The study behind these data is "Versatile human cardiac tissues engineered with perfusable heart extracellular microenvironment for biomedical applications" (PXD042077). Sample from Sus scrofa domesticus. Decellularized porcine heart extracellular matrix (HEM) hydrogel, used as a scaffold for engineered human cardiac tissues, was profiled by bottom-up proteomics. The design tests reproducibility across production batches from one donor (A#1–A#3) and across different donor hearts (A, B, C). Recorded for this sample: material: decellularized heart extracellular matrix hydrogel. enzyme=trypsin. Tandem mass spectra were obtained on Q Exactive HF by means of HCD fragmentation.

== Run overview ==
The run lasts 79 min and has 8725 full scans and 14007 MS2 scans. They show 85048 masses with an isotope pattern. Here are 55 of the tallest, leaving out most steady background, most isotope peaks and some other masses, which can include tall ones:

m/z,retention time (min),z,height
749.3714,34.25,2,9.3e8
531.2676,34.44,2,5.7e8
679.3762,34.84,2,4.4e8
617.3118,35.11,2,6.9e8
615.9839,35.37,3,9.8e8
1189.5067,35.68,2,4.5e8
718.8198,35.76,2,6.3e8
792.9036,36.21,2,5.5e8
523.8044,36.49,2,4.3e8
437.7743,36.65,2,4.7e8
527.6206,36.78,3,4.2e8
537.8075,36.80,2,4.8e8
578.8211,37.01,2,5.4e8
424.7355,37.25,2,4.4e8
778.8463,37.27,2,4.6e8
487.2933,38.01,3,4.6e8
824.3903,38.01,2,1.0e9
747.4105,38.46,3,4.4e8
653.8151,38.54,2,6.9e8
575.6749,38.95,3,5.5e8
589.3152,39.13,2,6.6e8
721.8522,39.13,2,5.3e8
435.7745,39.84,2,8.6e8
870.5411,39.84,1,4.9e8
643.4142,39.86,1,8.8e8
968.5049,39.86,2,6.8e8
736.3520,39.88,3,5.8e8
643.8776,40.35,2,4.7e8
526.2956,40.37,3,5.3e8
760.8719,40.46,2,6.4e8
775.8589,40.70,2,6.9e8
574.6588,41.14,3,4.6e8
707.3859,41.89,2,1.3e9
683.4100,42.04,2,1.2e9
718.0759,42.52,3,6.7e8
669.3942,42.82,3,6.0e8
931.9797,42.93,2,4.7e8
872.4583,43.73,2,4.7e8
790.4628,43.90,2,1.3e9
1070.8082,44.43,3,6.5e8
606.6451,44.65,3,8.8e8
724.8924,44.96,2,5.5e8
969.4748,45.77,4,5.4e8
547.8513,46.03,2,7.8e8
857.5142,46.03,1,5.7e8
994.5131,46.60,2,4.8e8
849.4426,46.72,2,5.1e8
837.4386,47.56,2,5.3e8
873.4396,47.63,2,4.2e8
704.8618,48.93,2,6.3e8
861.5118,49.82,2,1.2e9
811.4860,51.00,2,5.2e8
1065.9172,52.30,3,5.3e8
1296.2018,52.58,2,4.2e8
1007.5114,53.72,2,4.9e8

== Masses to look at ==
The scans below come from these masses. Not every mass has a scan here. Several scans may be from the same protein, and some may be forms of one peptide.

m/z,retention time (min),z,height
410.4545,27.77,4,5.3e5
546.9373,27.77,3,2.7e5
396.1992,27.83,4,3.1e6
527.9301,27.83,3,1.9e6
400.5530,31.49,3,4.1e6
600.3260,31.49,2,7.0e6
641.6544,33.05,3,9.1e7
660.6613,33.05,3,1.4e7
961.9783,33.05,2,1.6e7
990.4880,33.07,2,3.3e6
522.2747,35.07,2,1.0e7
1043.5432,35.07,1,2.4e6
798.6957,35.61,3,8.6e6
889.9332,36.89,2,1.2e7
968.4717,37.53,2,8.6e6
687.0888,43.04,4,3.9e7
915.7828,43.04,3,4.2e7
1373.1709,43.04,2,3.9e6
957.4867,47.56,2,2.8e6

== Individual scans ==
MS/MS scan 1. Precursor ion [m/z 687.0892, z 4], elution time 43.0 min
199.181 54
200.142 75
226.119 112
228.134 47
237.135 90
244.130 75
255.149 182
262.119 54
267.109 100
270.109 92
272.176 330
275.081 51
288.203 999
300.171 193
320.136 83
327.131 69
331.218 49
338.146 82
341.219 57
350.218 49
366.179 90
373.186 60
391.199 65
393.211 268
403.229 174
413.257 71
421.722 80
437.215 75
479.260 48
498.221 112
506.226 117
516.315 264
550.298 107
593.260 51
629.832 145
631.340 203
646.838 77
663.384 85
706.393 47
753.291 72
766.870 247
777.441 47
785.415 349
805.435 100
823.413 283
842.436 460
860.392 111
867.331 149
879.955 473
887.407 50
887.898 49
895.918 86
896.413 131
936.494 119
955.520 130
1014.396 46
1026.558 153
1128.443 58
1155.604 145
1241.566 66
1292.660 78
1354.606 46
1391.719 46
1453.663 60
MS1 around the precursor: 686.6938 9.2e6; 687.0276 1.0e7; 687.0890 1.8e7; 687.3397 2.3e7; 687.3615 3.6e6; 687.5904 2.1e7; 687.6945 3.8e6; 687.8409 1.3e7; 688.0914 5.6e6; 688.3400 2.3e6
Peaks accounted for: 288.203 = y2 +LR | 403.229 = y3 +D | 516.315 = y4 +L | 631.340 = y5 +D | 785.415 = y7 +PG | 393.211 = y7(2+) | 842.436 = y8 +G | 421.722 = y8(2+) | 955.520 = y9 +I | 1026.558 = y10 +A | 1155.604 = y11 +E | 1292.660 = y12 +H | 646.838 = y12(2+) | 1391.719 = y13 +V | 244.130 = b2 +DK | 391.199 = b3 +F | 506.226 = b4 +D | 593.260 = b5 +S | 753.291 = b6 +C[+57.0215] | 867.331 = b7 +N | 1014.396 = b8 +F | 1128.443 = b9 +N | 1354.606 = b11 +LI | 860.392 = b14(2+) +VHE | 895.918 = b15(2+) +A | 226.119 = b2-H2O | 373.186 = b3-H2O | 887.407 = b15-NH3(2+) | 228.134 = int. NL | 237.135 = int. VH | 262.119 = int. NF | 267.109 = int. HE | 270.109 = int. PGD | 275.081 = int. C[+57.0215]N | 320.136 = int. HEA-H2O | 327.131 = int. GPGD | 338.146 = int. HEA | 341.219 = int. NLI | 350.218 = int. IVH | 366.179 = int. VHE | 437.215 = int. VHEA | 479.260 = int. IVHE | 498.221 = int. PGDLD | 896.413 = b15(2+) 13C
Top hit: DKFDSC[+57.0215]NFNLIVHEAIGPGDLDLR - very high, 99%
From: Myosin-binding protein C, cardiac-type (A0A8D0VYE9)

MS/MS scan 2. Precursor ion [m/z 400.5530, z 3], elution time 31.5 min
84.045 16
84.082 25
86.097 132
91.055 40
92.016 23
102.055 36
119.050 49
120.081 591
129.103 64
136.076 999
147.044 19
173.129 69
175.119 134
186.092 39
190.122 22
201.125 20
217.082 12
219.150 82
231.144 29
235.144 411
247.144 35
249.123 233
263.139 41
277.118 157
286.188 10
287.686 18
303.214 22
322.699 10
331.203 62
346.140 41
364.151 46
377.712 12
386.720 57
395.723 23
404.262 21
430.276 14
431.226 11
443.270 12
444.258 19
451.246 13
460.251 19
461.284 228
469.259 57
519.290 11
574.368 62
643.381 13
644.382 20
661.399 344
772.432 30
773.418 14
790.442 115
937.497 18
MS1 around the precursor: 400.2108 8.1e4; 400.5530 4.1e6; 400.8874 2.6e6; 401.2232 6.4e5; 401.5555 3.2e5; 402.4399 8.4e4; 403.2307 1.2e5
Peaks accounted for: 175.119 = y1 +R | 303.214 = y2 +K | 404.262 = y3 +T | 461.284 = y4 +G | 231.144 = y4(2+) | 574.368 = y5 +I | 287.686 = y5(2+) | 661.399 = y6 +S | 331.203 = y6(2+) | 790.442 = y7 +E | 395.723 = y7(2+) | 469.259 = y8(2+) +F | 263.139 = b2 +YV | 286.188 = y2-NH3 | 443.270 = y4-H2O | 444.258 = y4-NH3 | 772.432 = y7-H2O | 773.418 = y7-NH3 | 386.720 = y7-H2O(2+) | 460.251 = y8-H2O(2+) | 235.144 = a2 | 173.129 = int. SI-CO | 201.125 = int. SI | 217.082 = int. ES | 219.150 = int. VF-CO | 247.144 = int. VF | 249.123 = int. FE-CO | 277.118 = int. FE | 346.140 = int. FES-H2O | 364.151 = int. FES | 84.045 = imm. E-H2O | 84.082 = imm. K-NH3 | 86.097 = imm. L/I | 102.055 = imm. E | 120.081 = imm. F | 136.076 = imm. Y
Top hit: YVFESIGTKR - very high, 99%
From: a variant or close relative of Myosin-binding protein C, cardiac-type (A0A8D0VYE9)

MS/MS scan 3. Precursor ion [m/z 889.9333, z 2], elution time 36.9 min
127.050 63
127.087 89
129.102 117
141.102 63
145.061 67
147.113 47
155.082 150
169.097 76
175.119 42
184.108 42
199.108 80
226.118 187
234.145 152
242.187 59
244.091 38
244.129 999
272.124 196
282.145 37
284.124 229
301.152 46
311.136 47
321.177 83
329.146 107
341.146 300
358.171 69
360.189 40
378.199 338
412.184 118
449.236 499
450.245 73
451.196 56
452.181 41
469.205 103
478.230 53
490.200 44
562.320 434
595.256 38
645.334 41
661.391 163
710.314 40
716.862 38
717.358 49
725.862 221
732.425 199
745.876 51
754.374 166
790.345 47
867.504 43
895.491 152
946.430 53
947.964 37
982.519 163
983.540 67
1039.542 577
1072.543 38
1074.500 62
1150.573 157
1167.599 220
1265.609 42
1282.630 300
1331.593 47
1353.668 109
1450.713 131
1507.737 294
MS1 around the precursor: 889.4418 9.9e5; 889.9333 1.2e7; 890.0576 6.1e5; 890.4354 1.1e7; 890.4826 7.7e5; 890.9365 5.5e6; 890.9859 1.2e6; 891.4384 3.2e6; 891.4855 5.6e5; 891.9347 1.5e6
Peaks accounted for: 147.113 = y1 +K | 234.145 = y2 +S | 321.177 = y3 +S | 378.199 = y4 +G | 449.236 = y5 +A | 562.320 = y6 +I | 661.391 = y7 +V | 732.425 = y8 +A | 895.491 = y9 +Y | 982.519 = y10 +S | 1039.542 = y11 +G | 1167.599 = y12 +Q | 1282.630 = y13 +D | 1353.668 = y14 +A | 1450.713 = y15 +P | 725.862 = y15(2+) | 1507.737 = y16 +G | 754.374 = y16(2+) | 272.124 = b2 +[+57.0215]-DV | 329.146 = b3 +G | 129.102 = y1-H2O | 360.189 = y4-H2O | 1150.573 = y12-NH3 | 1265.609 = y13-NH3 | 716.862 = y15-H2O(2+) | 311.136 = b3-H2O | 145.061 = a1 | 244.129 = a2 | 301.152 = a3 | 127.087 = int. GP-CO | 141.102 = int. PA-CO | 155.082 = int. GP | 169.097 = int. PA | 226.118 = int. GPA | 244.091 = int. DQ | 284.124 = int. PAD | 341.146 = int. GPAD | 412.184 = int. PADQ | 469.205 = int. PADQG | 717.358 = y15-H2O(2+) 13C
Top hit: [+57.0215]-DVGPADQGSYAVIAGSSK - low, 45% or D[+57.0215]VGPADQGSYAVIAGSSK - very low, 15%
From: Myosin-binding protein C, cardiac-type (A0A8D0VYE9), if the peptide is right

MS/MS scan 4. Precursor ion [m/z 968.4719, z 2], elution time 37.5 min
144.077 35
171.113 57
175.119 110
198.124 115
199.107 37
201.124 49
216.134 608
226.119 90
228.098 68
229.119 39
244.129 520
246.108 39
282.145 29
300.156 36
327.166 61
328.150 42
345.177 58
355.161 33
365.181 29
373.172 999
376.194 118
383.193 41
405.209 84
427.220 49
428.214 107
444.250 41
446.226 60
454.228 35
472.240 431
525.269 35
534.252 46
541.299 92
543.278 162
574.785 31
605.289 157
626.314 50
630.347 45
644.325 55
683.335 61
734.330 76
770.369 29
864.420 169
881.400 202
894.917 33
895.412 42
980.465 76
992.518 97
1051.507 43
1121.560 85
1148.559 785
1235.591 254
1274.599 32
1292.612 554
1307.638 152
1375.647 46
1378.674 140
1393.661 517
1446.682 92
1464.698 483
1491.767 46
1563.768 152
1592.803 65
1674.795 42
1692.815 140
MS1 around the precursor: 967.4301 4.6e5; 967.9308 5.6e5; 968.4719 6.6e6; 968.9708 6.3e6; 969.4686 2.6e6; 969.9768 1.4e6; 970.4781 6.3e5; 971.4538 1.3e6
Peaks accounted for: 175.119 = y1 +R | 405.209 = y3 +TE | 534.252 = y4 +E | 605.289 = y5 +A | 734.330 = y6 +E | 881.400 = y7 +F | 980.465 = y8 +V | 1051.507 = y9 +A | 1148.559 = y10 +P | 574.785 = y10(2+) | 1235.591 = y11 +S | 1292.612 = y12 +G | 1393.661 = y13 +T | 1464.698 = y14 +A | 1563.768 = y15 +V | 1692.815 = y16 +E | 244.129 = b2 +[+57.0215]-SV | 373.172 = b3 +E | 472.240 = b4 +V | 543.278 = b5 +A | 644.325 = b6 +T | 1274.599 = y12-H2O | 1375.647 = y13-H2O | 1446.682 = y14-H2O | 1674.795 = y16-H2O | 226.119 = b2-H2O | 355.161 = b3-H2O | 454.228 = b4-H2O | 525.269 = b5-H2O | 626.314 = b6-H2O | 683.335 = b7-H2O | 770.369 = b8-H2O | 216.134 = a2 | 345.177 = a3 | 171.113 = int. VA | 201.124 = int. VE-CO | 228.098 = int. TGS-H2O | 229.119 = int. VE | 246.108 = int. TGS | 282.145 = int. EVA-H2O | 300.156 = int. EVA
Top hit: [+57.0215]-SVEVATGSPAVFEAETER - low, 60%
From: Myosin-binding protein C, cardiac-type (A0A8D0VYE9), if the peptide is right

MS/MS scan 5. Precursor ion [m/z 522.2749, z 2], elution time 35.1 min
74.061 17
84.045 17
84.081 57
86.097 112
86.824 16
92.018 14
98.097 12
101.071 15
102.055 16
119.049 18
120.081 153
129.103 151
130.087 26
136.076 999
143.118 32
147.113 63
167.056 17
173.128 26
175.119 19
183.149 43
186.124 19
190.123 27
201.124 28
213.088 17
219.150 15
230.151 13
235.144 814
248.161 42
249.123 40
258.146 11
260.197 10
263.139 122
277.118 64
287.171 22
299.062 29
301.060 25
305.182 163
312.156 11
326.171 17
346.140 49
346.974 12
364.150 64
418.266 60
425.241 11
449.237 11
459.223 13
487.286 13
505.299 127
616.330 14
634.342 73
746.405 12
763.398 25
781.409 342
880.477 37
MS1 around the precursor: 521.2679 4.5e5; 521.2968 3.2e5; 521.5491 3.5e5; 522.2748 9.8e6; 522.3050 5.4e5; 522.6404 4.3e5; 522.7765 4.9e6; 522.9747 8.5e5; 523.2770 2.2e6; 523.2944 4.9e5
Relative to scan 2, the neutral mass is about 156.10 Da lighter. The peaks in common include scan 2's b2. Moved by the same mass: scan 2's y2 to 147.113 (y1 here), y3 to 248.161 (y2 here), y4 to 305.182 (y3 here), y5 to 418.266 (y4 here), y6 to 505.299 (y5 here).
Peaks accounted for: 147.113 = y1 +K | 248.161 = y2 +T | 305.182 = y3 +G | 418.266 = y4 +I | 505.299 = y5 +S | 634.342 = y6 +E | 781.409 = y7 +F | 880.477 = y8 +V | 263.139 = b2 +YV | 129.103 = y1-H2O | 130.087 = y1-NH3 | 230.151 = y2-H2O | 287.171 = y3-H2O | 201.124 = y4-NH3(2+) | 487.286 = y5-H2O | 616.330 = y6-H2O | 763.398 = y7-H2O | 235.144 = a2 | 249.123 = int. FE-CO | 258.146 = int. SIG | 277.118 = int. FE | 346.140 = int. FES-H2O | 364.150 = int. FES | 74.061 = imm. T | 84.045 = imm. E-H2O | 84.081 = imm. K-NH3 | 86.097 = imm. L/I | 102.055 = imm. E | 120.081 = imm. F | 136.076 = imm. Y
Top hit: YVFESIGTK - very high, 99%
From: a variant or close relative of Myosin-binding protein C, cardiac-type (A0A8D0VYE9)

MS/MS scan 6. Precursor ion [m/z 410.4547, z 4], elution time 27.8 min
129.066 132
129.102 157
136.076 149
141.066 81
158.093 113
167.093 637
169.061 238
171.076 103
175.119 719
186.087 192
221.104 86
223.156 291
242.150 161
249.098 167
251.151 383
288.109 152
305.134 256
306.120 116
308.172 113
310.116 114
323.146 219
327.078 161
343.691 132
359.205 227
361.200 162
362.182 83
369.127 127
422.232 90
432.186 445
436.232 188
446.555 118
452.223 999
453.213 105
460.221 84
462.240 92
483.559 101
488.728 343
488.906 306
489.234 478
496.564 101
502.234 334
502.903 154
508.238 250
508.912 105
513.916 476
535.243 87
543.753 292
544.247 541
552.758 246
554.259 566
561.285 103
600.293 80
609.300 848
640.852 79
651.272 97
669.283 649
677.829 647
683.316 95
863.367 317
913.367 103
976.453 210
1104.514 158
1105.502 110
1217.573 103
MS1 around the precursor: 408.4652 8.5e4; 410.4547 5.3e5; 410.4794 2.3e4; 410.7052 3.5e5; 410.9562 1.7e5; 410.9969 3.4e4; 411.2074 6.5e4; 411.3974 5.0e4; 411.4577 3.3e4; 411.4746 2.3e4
Peaks accounted for: 175.119 = y1 +R | 453.213 = y3 +YD | 554.259 = y4 +T | 669.283 = y5 +D | 863.367 = y6 +H[+57.0215] | 432.186 = y6(2+) | 976.453 = y7 +L | 488.728 = y7(2+) | 1104.514 = y8 +Q | 552.758 = y8(2+) | 609.300 = y9(2+) +L | 677.829 = y10(2+) +H | 452.223 = y10(3+) | 513.916 = y12(3+) +GQ | 488.906 = b12(3+) | 158.093 = y1-NH3 | 651.272 = y5-H2O | 543.753 = y8-H2O(2+) | 544.247 = y8-NH3(2+) | 600.293 = y9-H2O(2+) | 129.102 = a2 | 186.087 = int. GQ | 223.156 = int. HL-CO | 242.150 = int. LQ | 251.151 = int. HL | 308.172 = int. LH[+57.0215] | 310.116 = int. H[+57.0215]D | 323.146 = int. GQH | 436.232 = int. QLH[+57.0215] | 136.076 = imm. Y
Top hit: VGQHLQLH[+57.0215]DTYDR - high, 90%
From: Myosin-binding protein C, cardiac-type (A0A8D0VYE9)

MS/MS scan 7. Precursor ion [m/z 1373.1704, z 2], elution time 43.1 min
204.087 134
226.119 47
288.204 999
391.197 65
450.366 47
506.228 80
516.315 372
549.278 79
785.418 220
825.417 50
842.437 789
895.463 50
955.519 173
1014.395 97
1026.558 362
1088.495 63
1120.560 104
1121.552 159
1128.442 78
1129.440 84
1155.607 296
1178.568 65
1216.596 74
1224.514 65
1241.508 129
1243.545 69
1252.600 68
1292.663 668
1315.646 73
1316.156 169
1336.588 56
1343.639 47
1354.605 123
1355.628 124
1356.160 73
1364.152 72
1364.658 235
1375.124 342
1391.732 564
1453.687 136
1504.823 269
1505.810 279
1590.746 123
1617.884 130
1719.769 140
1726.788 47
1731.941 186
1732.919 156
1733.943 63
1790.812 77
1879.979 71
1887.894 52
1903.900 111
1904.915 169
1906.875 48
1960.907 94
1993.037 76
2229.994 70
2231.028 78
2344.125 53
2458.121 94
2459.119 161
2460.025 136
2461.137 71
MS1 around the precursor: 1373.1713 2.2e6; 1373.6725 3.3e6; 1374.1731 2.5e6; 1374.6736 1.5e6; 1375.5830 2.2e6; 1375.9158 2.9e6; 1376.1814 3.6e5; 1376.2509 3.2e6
Same neutral mass as scan 1, at another charge and at about the same time. Shared peaks include scan 1's y4, y7, y8, y9, y10, y11, y12 and y13.
Peaks accounted for: 288.204 = y2 +LR | 516.315 = y4 +LD | 785.418 = y7 +PGD | 842.437 = y8 +G | 955.519 = y9 +I | 1026.558 = y10 +A | 1155.607 = y11 +E | 1292.663 = y12 +H | 1391.732 = y13 +V | 1504.823 = y14 +I | 1617.884 = y15 +L | 1731.941 = y16 +N | 1993.037 = y18 +NF | 1120.560 = y20(2+) +SC[+57.0215] | 1315.646 = y23(2+) +KFD | 391.197 = b3 +DKF | 506.228 = b4 +D | 1014.395 = b8 | 1128.442 = b9 +N | 1241.508 = b10 +L | 1354.605 = b11 +I | 1453.687 = b12 +V | 1590.746 = b13 +H | 1719.769 = b14 +E | 1790.812 = b15 +A | 1903.900 = b16 +I | 1960.907 = b17 +G | 2229.994 = b20 +PGD | 2458.121 = b22 +LD | 825.417 = y8-NH3 | 226.119 = b2-H2O | 1224.514 = b10-NH3 | 1336.588 = b11-H2O | 1364.152 = prec-H2O(2+) | 1364.658 = prec-NH3(2+) | 1129.440 = b9 13C | 1316.156 = y23(2+) 13C | 1904.915 = b16 13C | 2459.119 = b22 13C
Top hit: DKFDSC[+57.0215]NFNLIVHEAIGPGDLDLR - very high, 99%
From: Myosin-binding protein C, cardiac-type (A0A8D0VYE9)

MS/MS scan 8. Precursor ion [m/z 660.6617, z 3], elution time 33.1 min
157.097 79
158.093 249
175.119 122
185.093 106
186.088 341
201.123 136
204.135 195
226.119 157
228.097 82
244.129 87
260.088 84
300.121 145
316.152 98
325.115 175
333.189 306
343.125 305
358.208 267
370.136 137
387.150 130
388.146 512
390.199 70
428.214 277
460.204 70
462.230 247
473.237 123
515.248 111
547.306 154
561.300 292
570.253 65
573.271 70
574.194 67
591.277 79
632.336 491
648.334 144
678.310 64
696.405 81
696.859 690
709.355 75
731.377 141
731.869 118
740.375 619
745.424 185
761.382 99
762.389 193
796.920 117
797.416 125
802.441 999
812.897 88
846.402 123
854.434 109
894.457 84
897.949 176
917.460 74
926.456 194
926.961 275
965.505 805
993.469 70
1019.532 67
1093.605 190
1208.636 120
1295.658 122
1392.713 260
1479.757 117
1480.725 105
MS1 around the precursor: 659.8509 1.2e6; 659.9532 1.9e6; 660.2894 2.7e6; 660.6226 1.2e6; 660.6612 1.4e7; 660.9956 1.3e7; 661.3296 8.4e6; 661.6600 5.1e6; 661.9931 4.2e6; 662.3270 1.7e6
Peaks accounted for: 175.119 = y1 +R | 333.189 = y3 +GT | 462.230 = y4 +E | 561.300 = y5 +V | 632.336 = y6 +A | 745.424 = y7 +L | 802.441 = y8 +G | 965.505 = y9 +Y | 1093.605 = y10 +K | 547.306 = y10(2+) | 1208.636 = y11 +D | 1295.658 = y12 +S | 648.334 = y12(2+) | 1392.713 = y13 +P | 696.859 = y13(2+) | 1479.757 = y14 +S | 740.375 = y14(2+) | 796.920 = y15(2+) +I | 854.434 = y16(2+) +D | 897.949 = y17(2+) +S | 926.456 = y18(2+) +G | 186.088 = b2 +[+57.0215]-AG | 388.146 = b4 +SD | 731.377 = y14-H2O(2+) | 731.869 = y14-NH3(2+) | 917.460 = y18-H2O(2+) | 370.136 = b4-H2O | 570.253 = b6-H2O | 158.093 = a2 | 157.097 = int. SP-CO | 185.093 = int. SP | 201.123 = int. IS | 244.129 = int. DK | 260.088 = int. GSD | 300.121 = int. PSD | 316.152 = int. SDI | 387.150 = int. SPSD | 428.214 = int. PSDK | 591.277 = int. PSDKY | 797.416 = y15(2+) 13C | 926.961 = y18(2+) 13C
Top hit: [+57.0215]-AGSDISPSDKYGLAVEGTR - high, 85%
From: Myosin-binding protein C, cardiac-type (A0A8D0VYE9)

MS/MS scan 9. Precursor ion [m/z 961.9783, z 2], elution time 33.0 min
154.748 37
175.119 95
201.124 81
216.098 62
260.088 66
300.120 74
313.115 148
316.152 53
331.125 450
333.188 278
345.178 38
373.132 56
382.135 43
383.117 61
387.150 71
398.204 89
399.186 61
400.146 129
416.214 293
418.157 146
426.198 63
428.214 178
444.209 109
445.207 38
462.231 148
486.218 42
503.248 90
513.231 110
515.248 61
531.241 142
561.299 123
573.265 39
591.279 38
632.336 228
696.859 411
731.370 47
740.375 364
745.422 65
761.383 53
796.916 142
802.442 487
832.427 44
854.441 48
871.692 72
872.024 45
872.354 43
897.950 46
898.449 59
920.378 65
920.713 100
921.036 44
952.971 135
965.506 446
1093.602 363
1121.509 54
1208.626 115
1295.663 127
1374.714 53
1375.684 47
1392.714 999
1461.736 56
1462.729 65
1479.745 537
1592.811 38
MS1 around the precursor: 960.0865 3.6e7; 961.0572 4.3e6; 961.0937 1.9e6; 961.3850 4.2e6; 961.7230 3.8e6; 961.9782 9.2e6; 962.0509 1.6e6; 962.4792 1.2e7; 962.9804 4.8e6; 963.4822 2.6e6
Against scan 8, this peptide measures about 57.02 Da lighter. Shared peaks include that scan's y11, y12, y13, y13(2+), y14, y14(2+), y15(2+) and y17(2+). Moved by the same mass: scan 8's b4 to 331.125.
Peaks accounted for: 175.119 = y1 +R | 333.188 = y3 +GT | 462.231 = y4 +E | 561.299 = y5 +V | 632.336 = y6 +A | 745.422 = y7 +L | 802.442 = y8 +G | 965.506 = y9 +Y | 1093.602 = y10 +K | 1208.626 = y11 +D | 1295.663 = y12 +S | 1392.714 = y13 +P | 696.859 = y13(2+) | 1479.745 = y14 +S | 740.375 = y14(2+) | 796.916 = y15(2+) +I | 897.950 = y17(2+) +SD | 216.098 = b3 +AGS | 331.125 = b4 +D | 444.209 = b5 +I | 531.241 = b6 +S | 1121.509 = b11 | 1461.736 = b15 | 731.370 = b15(2+) | 445.207 = y4-NH3 | 1374.714 = y13-H2O | 1375.684 = y13-NH3 | 1462.729 = y14-NH3 | 313.115 = b4-H2O | 426.198 = b5-H2O | 513.231 = b6-H2O | 416.214 = a5 | 503.248 = a6 | 952.971 = prec-H2O(2+) | 201.124 = int. IS | 260.088 = int. GSD | 300.120 = int. PSD | 316.152 = int. SDI | 387.150 = int. SPSD | 428.214 = int. PSDK | 591.279 = int. PSDKY | 898.449 = y17(2+) 13C
Top hit: AGSDISPSDKYGLAVEGTR - very high, 99%
From: Myosin-binding protein C, cardiac-type (A0A8D0VYE9)

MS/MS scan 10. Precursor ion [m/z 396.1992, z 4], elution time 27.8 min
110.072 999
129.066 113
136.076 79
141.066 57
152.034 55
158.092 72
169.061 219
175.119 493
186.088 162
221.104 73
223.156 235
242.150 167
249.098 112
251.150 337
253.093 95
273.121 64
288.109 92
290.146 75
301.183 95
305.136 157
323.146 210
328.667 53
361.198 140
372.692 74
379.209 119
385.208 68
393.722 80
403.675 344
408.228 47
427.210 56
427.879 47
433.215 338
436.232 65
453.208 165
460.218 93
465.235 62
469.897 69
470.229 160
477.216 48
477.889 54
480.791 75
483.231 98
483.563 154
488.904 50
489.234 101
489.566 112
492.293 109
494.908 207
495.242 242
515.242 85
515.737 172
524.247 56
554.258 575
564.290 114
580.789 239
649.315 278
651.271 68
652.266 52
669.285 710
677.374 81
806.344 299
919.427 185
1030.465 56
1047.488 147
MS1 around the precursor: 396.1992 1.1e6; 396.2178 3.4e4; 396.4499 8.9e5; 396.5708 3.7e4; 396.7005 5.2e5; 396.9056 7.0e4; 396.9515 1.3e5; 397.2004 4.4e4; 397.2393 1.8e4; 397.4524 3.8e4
Against scan 6, this peptide measures about 57.02 Da lighter. The peaks in common include scan 6's y1, y3, y4 and y5. Shifted by that mass, divided by the ion's charge: scan 6's b12(3+) to 469.897, y6 to 806.344, y6(2+) to 403.675, y7 to 919.427, y7(2+) to 460.218.
Peaks accounted for: 175.119 = y1 +R | 290.146 = y2 +D | 453.208 = y3 +Y | 554.258 = y4 +T | 669.285 = y5 +D | 806.344 = y6 +H | 403.675 = y6(2+) | 919.427 = y7 +L | 460.218 = y7(2+) | 1047.488 = y8 +Q | 524.247 = y8(2+) | 580.789 = y9(2+) +L | 649.315 = y10(2+) +H | 433.215 = y10(3+) | 494.908 = y12(3+) +GQ | 469.897 = b12(3+) | 158.092 = y1-NH3 | 273.121 = y2-NH3 | 651.271 = y5-H2O | 1030.465 = y8-NH3 | 515.242 = y8-H2O(2+) | 515.737 = y8-NH3(2+) | 186.088 = int. GQ | 223.156 = int. HL-CO | 242.150 = int. LQ | 251.150 = int. HL | 253.093 = int. HD | 323.146 = int. GQH | 379.209 = int. QHL | 436.232 = int. GQHL | 492.293 = int. HLQL | 110.072 = imm. H | 136.076 = imm. Y | 495.242 = y12(3+) 13C
Top hit: VGQHLQLHDTYDR - very high, 99%
From: Myosin-binding protein C, cardiac-type (A0A8D0VYE9)

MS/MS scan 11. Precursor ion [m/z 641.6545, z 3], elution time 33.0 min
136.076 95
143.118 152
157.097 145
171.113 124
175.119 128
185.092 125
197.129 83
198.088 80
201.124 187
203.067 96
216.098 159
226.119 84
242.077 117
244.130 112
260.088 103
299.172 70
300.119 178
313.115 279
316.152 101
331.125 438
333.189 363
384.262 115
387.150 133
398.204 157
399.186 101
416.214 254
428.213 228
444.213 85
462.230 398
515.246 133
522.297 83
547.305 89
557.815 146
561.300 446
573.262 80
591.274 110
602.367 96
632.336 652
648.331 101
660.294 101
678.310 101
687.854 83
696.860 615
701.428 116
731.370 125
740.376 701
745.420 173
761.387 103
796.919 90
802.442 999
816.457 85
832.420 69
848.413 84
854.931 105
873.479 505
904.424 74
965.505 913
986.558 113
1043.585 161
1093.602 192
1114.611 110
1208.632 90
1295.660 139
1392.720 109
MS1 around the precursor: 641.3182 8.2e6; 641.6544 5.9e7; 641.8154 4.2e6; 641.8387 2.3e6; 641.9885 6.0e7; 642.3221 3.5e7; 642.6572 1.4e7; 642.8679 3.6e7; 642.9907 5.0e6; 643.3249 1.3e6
Same neutral mass as scan 9, at another charge and at about the same time. The peaks in common include that scan's y9, y10, y11, y12, y13, y13(2+), y14(2+) and y15(2+).
Peaks accounted for: 175.119 = y1 +R | 333.189 = y3 +GT | 462.230 = y4 +E | 561.300 = y5 +V | 632.336 = y6 +A | 745.420 = y7 +L | 802.442 = y8 +G | 965.505 = y9 +Y | 1093.602 = y10 +K | 547.305 = y10(2+) | 1208.632 = y11 +D | 1295.660 = y12 +S | 648.331 = y12(2+) | 1392.720 = y13 +P | 696.860 = y13(2+) | 740.376 = y14(2+) +S | 796.919 = y15(2+) +I | 216.098 = b3 +AGS | 331.125 = b4 +D | 444.213 = b5 +I | 731.370 = b15(2+) | 687.854 = y13-H2O(2+) | 198.088 = b3-H2O | 313.115 = b4-H2O | 416.214 = a5 | 143.118 = int. GL-CO | 157.097 = int. SP-CO | 171.113 = int. GL | 185.092 = int. SP | 201.124 = int. IS | 203.067 = int. SD | 242.077 = int. GSD-H2O | 244.130 = int. DK | 260.088 = int. GSD | 300.119 = int. PSD | 316.152 = int. SDI | 387.150 = int. SPSD | 428.213 = int. PSDK | 591.274 = int. PSDKY | 136.076 = imm. Y
Top hit: AGSDISPSDKYGLAVEGTR - very high, 99%
From: Myosin-binding protein C, cardiac-type (A0A8D0VYE9)

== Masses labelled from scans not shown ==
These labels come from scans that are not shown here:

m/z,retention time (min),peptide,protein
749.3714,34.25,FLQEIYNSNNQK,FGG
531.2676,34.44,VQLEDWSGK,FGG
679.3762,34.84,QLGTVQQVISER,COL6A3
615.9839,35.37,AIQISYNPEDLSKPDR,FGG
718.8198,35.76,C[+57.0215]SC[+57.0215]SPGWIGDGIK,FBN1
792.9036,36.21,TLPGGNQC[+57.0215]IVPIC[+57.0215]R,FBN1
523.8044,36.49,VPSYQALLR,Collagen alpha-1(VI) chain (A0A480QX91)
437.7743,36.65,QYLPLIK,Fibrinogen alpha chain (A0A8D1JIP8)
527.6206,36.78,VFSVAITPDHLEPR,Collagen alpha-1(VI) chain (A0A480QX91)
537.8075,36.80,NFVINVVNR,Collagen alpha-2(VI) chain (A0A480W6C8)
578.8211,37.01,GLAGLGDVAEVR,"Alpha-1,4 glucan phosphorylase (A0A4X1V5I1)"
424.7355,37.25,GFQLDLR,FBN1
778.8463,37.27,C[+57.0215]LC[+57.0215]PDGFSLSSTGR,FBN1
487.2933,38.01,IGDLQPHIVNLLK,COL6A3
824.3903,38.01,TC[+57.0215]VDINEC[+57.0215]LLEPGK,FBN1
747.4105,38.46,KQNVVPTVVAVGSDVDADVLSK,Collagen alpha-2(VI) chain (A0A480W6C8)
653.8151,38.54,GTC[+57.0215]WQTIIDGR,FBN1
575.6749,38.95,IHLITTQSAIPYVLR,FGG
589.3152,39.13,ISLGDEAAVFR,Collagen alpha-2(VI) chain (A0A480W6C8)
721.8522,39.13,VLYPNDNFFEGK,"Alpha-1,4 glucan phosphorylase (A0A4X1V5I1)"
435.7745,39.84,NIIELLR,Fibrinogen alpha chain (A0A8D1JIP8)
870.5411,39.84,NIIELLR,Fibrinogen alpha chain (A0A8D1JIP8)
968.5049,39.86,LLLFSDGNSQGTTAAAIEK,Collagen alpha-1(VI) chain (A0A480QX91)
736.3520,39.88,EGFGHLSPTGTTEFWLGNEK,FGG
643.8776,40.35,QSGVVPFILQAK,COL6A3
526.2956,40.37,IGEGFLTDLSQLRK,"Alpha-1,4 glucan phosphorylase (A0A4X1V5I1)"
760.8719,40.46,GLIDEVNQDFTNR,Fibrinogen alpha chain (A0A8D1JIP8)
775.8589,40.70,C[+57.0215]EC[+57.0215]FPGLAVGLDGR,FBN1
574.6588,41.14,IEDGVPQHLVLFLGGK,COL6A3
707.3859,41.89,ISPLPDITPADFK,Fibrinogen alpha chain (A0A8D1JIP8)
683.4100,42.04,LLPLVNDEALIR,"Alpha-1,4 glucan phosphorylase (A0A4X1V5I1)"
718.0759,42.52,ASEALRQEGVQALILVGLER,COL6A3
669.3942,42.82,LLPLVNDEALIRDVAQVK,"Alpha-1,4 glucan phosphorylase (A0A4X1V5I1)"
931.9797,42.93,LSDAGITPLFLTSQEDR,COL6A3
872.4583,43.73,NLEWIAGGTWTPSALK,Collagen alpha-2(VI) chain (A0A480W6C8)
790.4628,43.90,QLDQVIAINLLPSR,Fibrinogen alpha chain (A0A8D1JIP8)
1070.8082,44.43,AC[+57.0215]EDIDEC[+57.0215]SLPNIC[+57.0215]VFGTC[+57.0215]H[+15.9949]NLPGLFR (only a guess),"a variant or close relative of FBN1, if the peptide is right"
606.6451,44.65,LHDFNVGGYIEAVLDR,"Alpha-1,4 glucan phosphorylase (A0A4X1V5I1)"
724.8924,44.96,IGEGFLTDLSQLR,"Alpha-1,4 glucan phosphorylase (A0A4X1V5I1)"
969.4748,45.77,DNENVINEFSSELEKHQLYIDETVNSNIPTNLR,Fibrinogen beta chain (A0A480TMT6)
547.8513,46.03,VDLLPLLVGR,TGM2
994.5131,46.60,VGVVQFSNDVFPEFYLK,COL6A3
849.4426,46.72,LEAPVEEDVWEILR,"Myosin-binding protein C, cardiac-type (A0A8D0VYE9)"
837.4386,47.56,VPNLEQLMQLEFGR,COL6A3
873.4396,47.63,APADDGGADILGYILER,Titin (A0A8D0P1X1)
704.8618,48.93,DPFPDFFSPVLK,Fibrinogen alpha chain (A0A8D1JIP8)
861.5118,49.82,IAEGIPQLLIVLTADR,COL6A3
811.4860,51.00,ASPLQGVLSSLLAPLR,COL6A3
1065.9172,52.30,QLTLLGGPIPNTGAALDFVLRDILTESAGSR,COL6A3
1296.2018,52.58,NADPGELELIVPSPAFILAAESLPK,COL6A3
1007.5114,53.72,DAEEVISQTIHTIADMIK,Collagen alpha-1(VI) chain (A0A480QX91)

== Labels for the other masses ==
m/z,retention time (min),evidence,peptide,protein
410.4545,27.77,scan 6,VGQHLQLH[+57.0215]DTYDR,"Myosin-binding protein C, cardiac-type (A0A8D0VYE9)"
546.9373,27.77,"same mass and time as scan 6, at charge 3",VGQHLQLH[+57.0215]DTYDR,"Myosin-binding protein C, cardiac-type (A0A8D0VYE9)"
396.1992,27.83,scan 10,VGQHLQLHDTYDR,"Myosin-binding protein C, cardiac-type (A0A8D0VYE9)"
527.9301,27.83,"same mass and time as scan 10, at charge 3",VGQHLQLHDTYDR,"Myosin-binding protein C, cardiac-type (A0A8D0VYE9)"
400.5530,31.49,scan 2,YVFESIGTKR,"a variant or close relative of Myosin-binding protein C, cardiac-type (A0A8D0VYE9)"
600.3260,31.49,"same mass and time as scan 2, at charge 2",YVFESIGTKR,"a variant or close relative of Myosin-binding protein C, cardiac-type (A0A8D0VYE9)"
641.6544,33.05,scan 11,AGSDISPSDKYGLAVEGTR,"Myosin-binding protein C, cardiac-type (A0A8D0VYE9)"
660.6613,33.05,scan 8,[+57.0215]-AGSDISPSDKYGLAVEGTR,"Myosin-binding protein C, cardiac-type (A0A8D0VYE9)"
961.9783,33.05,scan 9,AGSDISPSDKYGLAVEGTR,"Myosin-binding protein C, cardiac-type (A0A8D0VYE9)"
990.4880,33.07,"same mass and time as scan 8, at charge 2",[+57.0215]-AGSDISPSDKYGLAVEGTR,"Myosin-binding protein C, cardiac-type (A0A8D0VYE9)"
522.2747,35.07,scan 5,YVFESIGTK,"a variant or close relative of Myosin-binding protein C, cardiac-type (A0A8D0VYE9)"
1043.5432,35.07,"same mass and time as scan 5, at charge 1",YVFESIGTK,"a variant or close relative of Myosin-binding protein C, cardiac-type (A0A8D0VYE9)"
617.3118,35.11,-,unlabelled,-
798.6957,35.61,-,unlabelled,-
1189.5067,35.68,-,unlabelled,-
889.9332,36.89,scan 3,[+57.0215]-DVGPADQGSYAVIAGSSK (only a guess),"Myosin-binding protein C, cardiac-type (A0A8D0VYE9), if the peptide is right"
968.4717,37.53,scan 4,[+57.0215]-SVEVATGSPAVFEAETER (uncertain),"Myosin-binding protein C, cardiac-type (A0A8D0VYE9), if the peptide is right"
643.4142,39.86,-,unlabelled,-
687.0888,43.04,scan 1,DKFDSC[+57.0215]NFNLIVHEAIGPGDLDLR,"Myosin-binding protein C, cardiac-type (A0A8D0VYE9)"
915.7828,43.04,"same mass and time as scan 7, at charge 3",DKFDSC[+57.0215]NFNLIVHEAIGPGDLDLR,"Myosin-binding protein C, cardiac-type (A0A8D0VYE9)"
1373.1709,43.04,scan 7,DKFDSC[+57.0215]NFNLIVHEAIGPGDLDLR,"Myosin-binding protein C, cardiac-type (A0A8D0VYE9)"
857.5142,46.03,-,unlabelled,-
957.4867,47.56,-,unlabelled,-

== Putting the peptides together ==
- Scans 1, 2, 5, 6, 7, 8, 9, 10 and 11: 5 peptides of Myosin-binding protein C, cardiac-type (A0A8D0VYE9) or of its close relatives. Scans 3 and 4 may belong here too.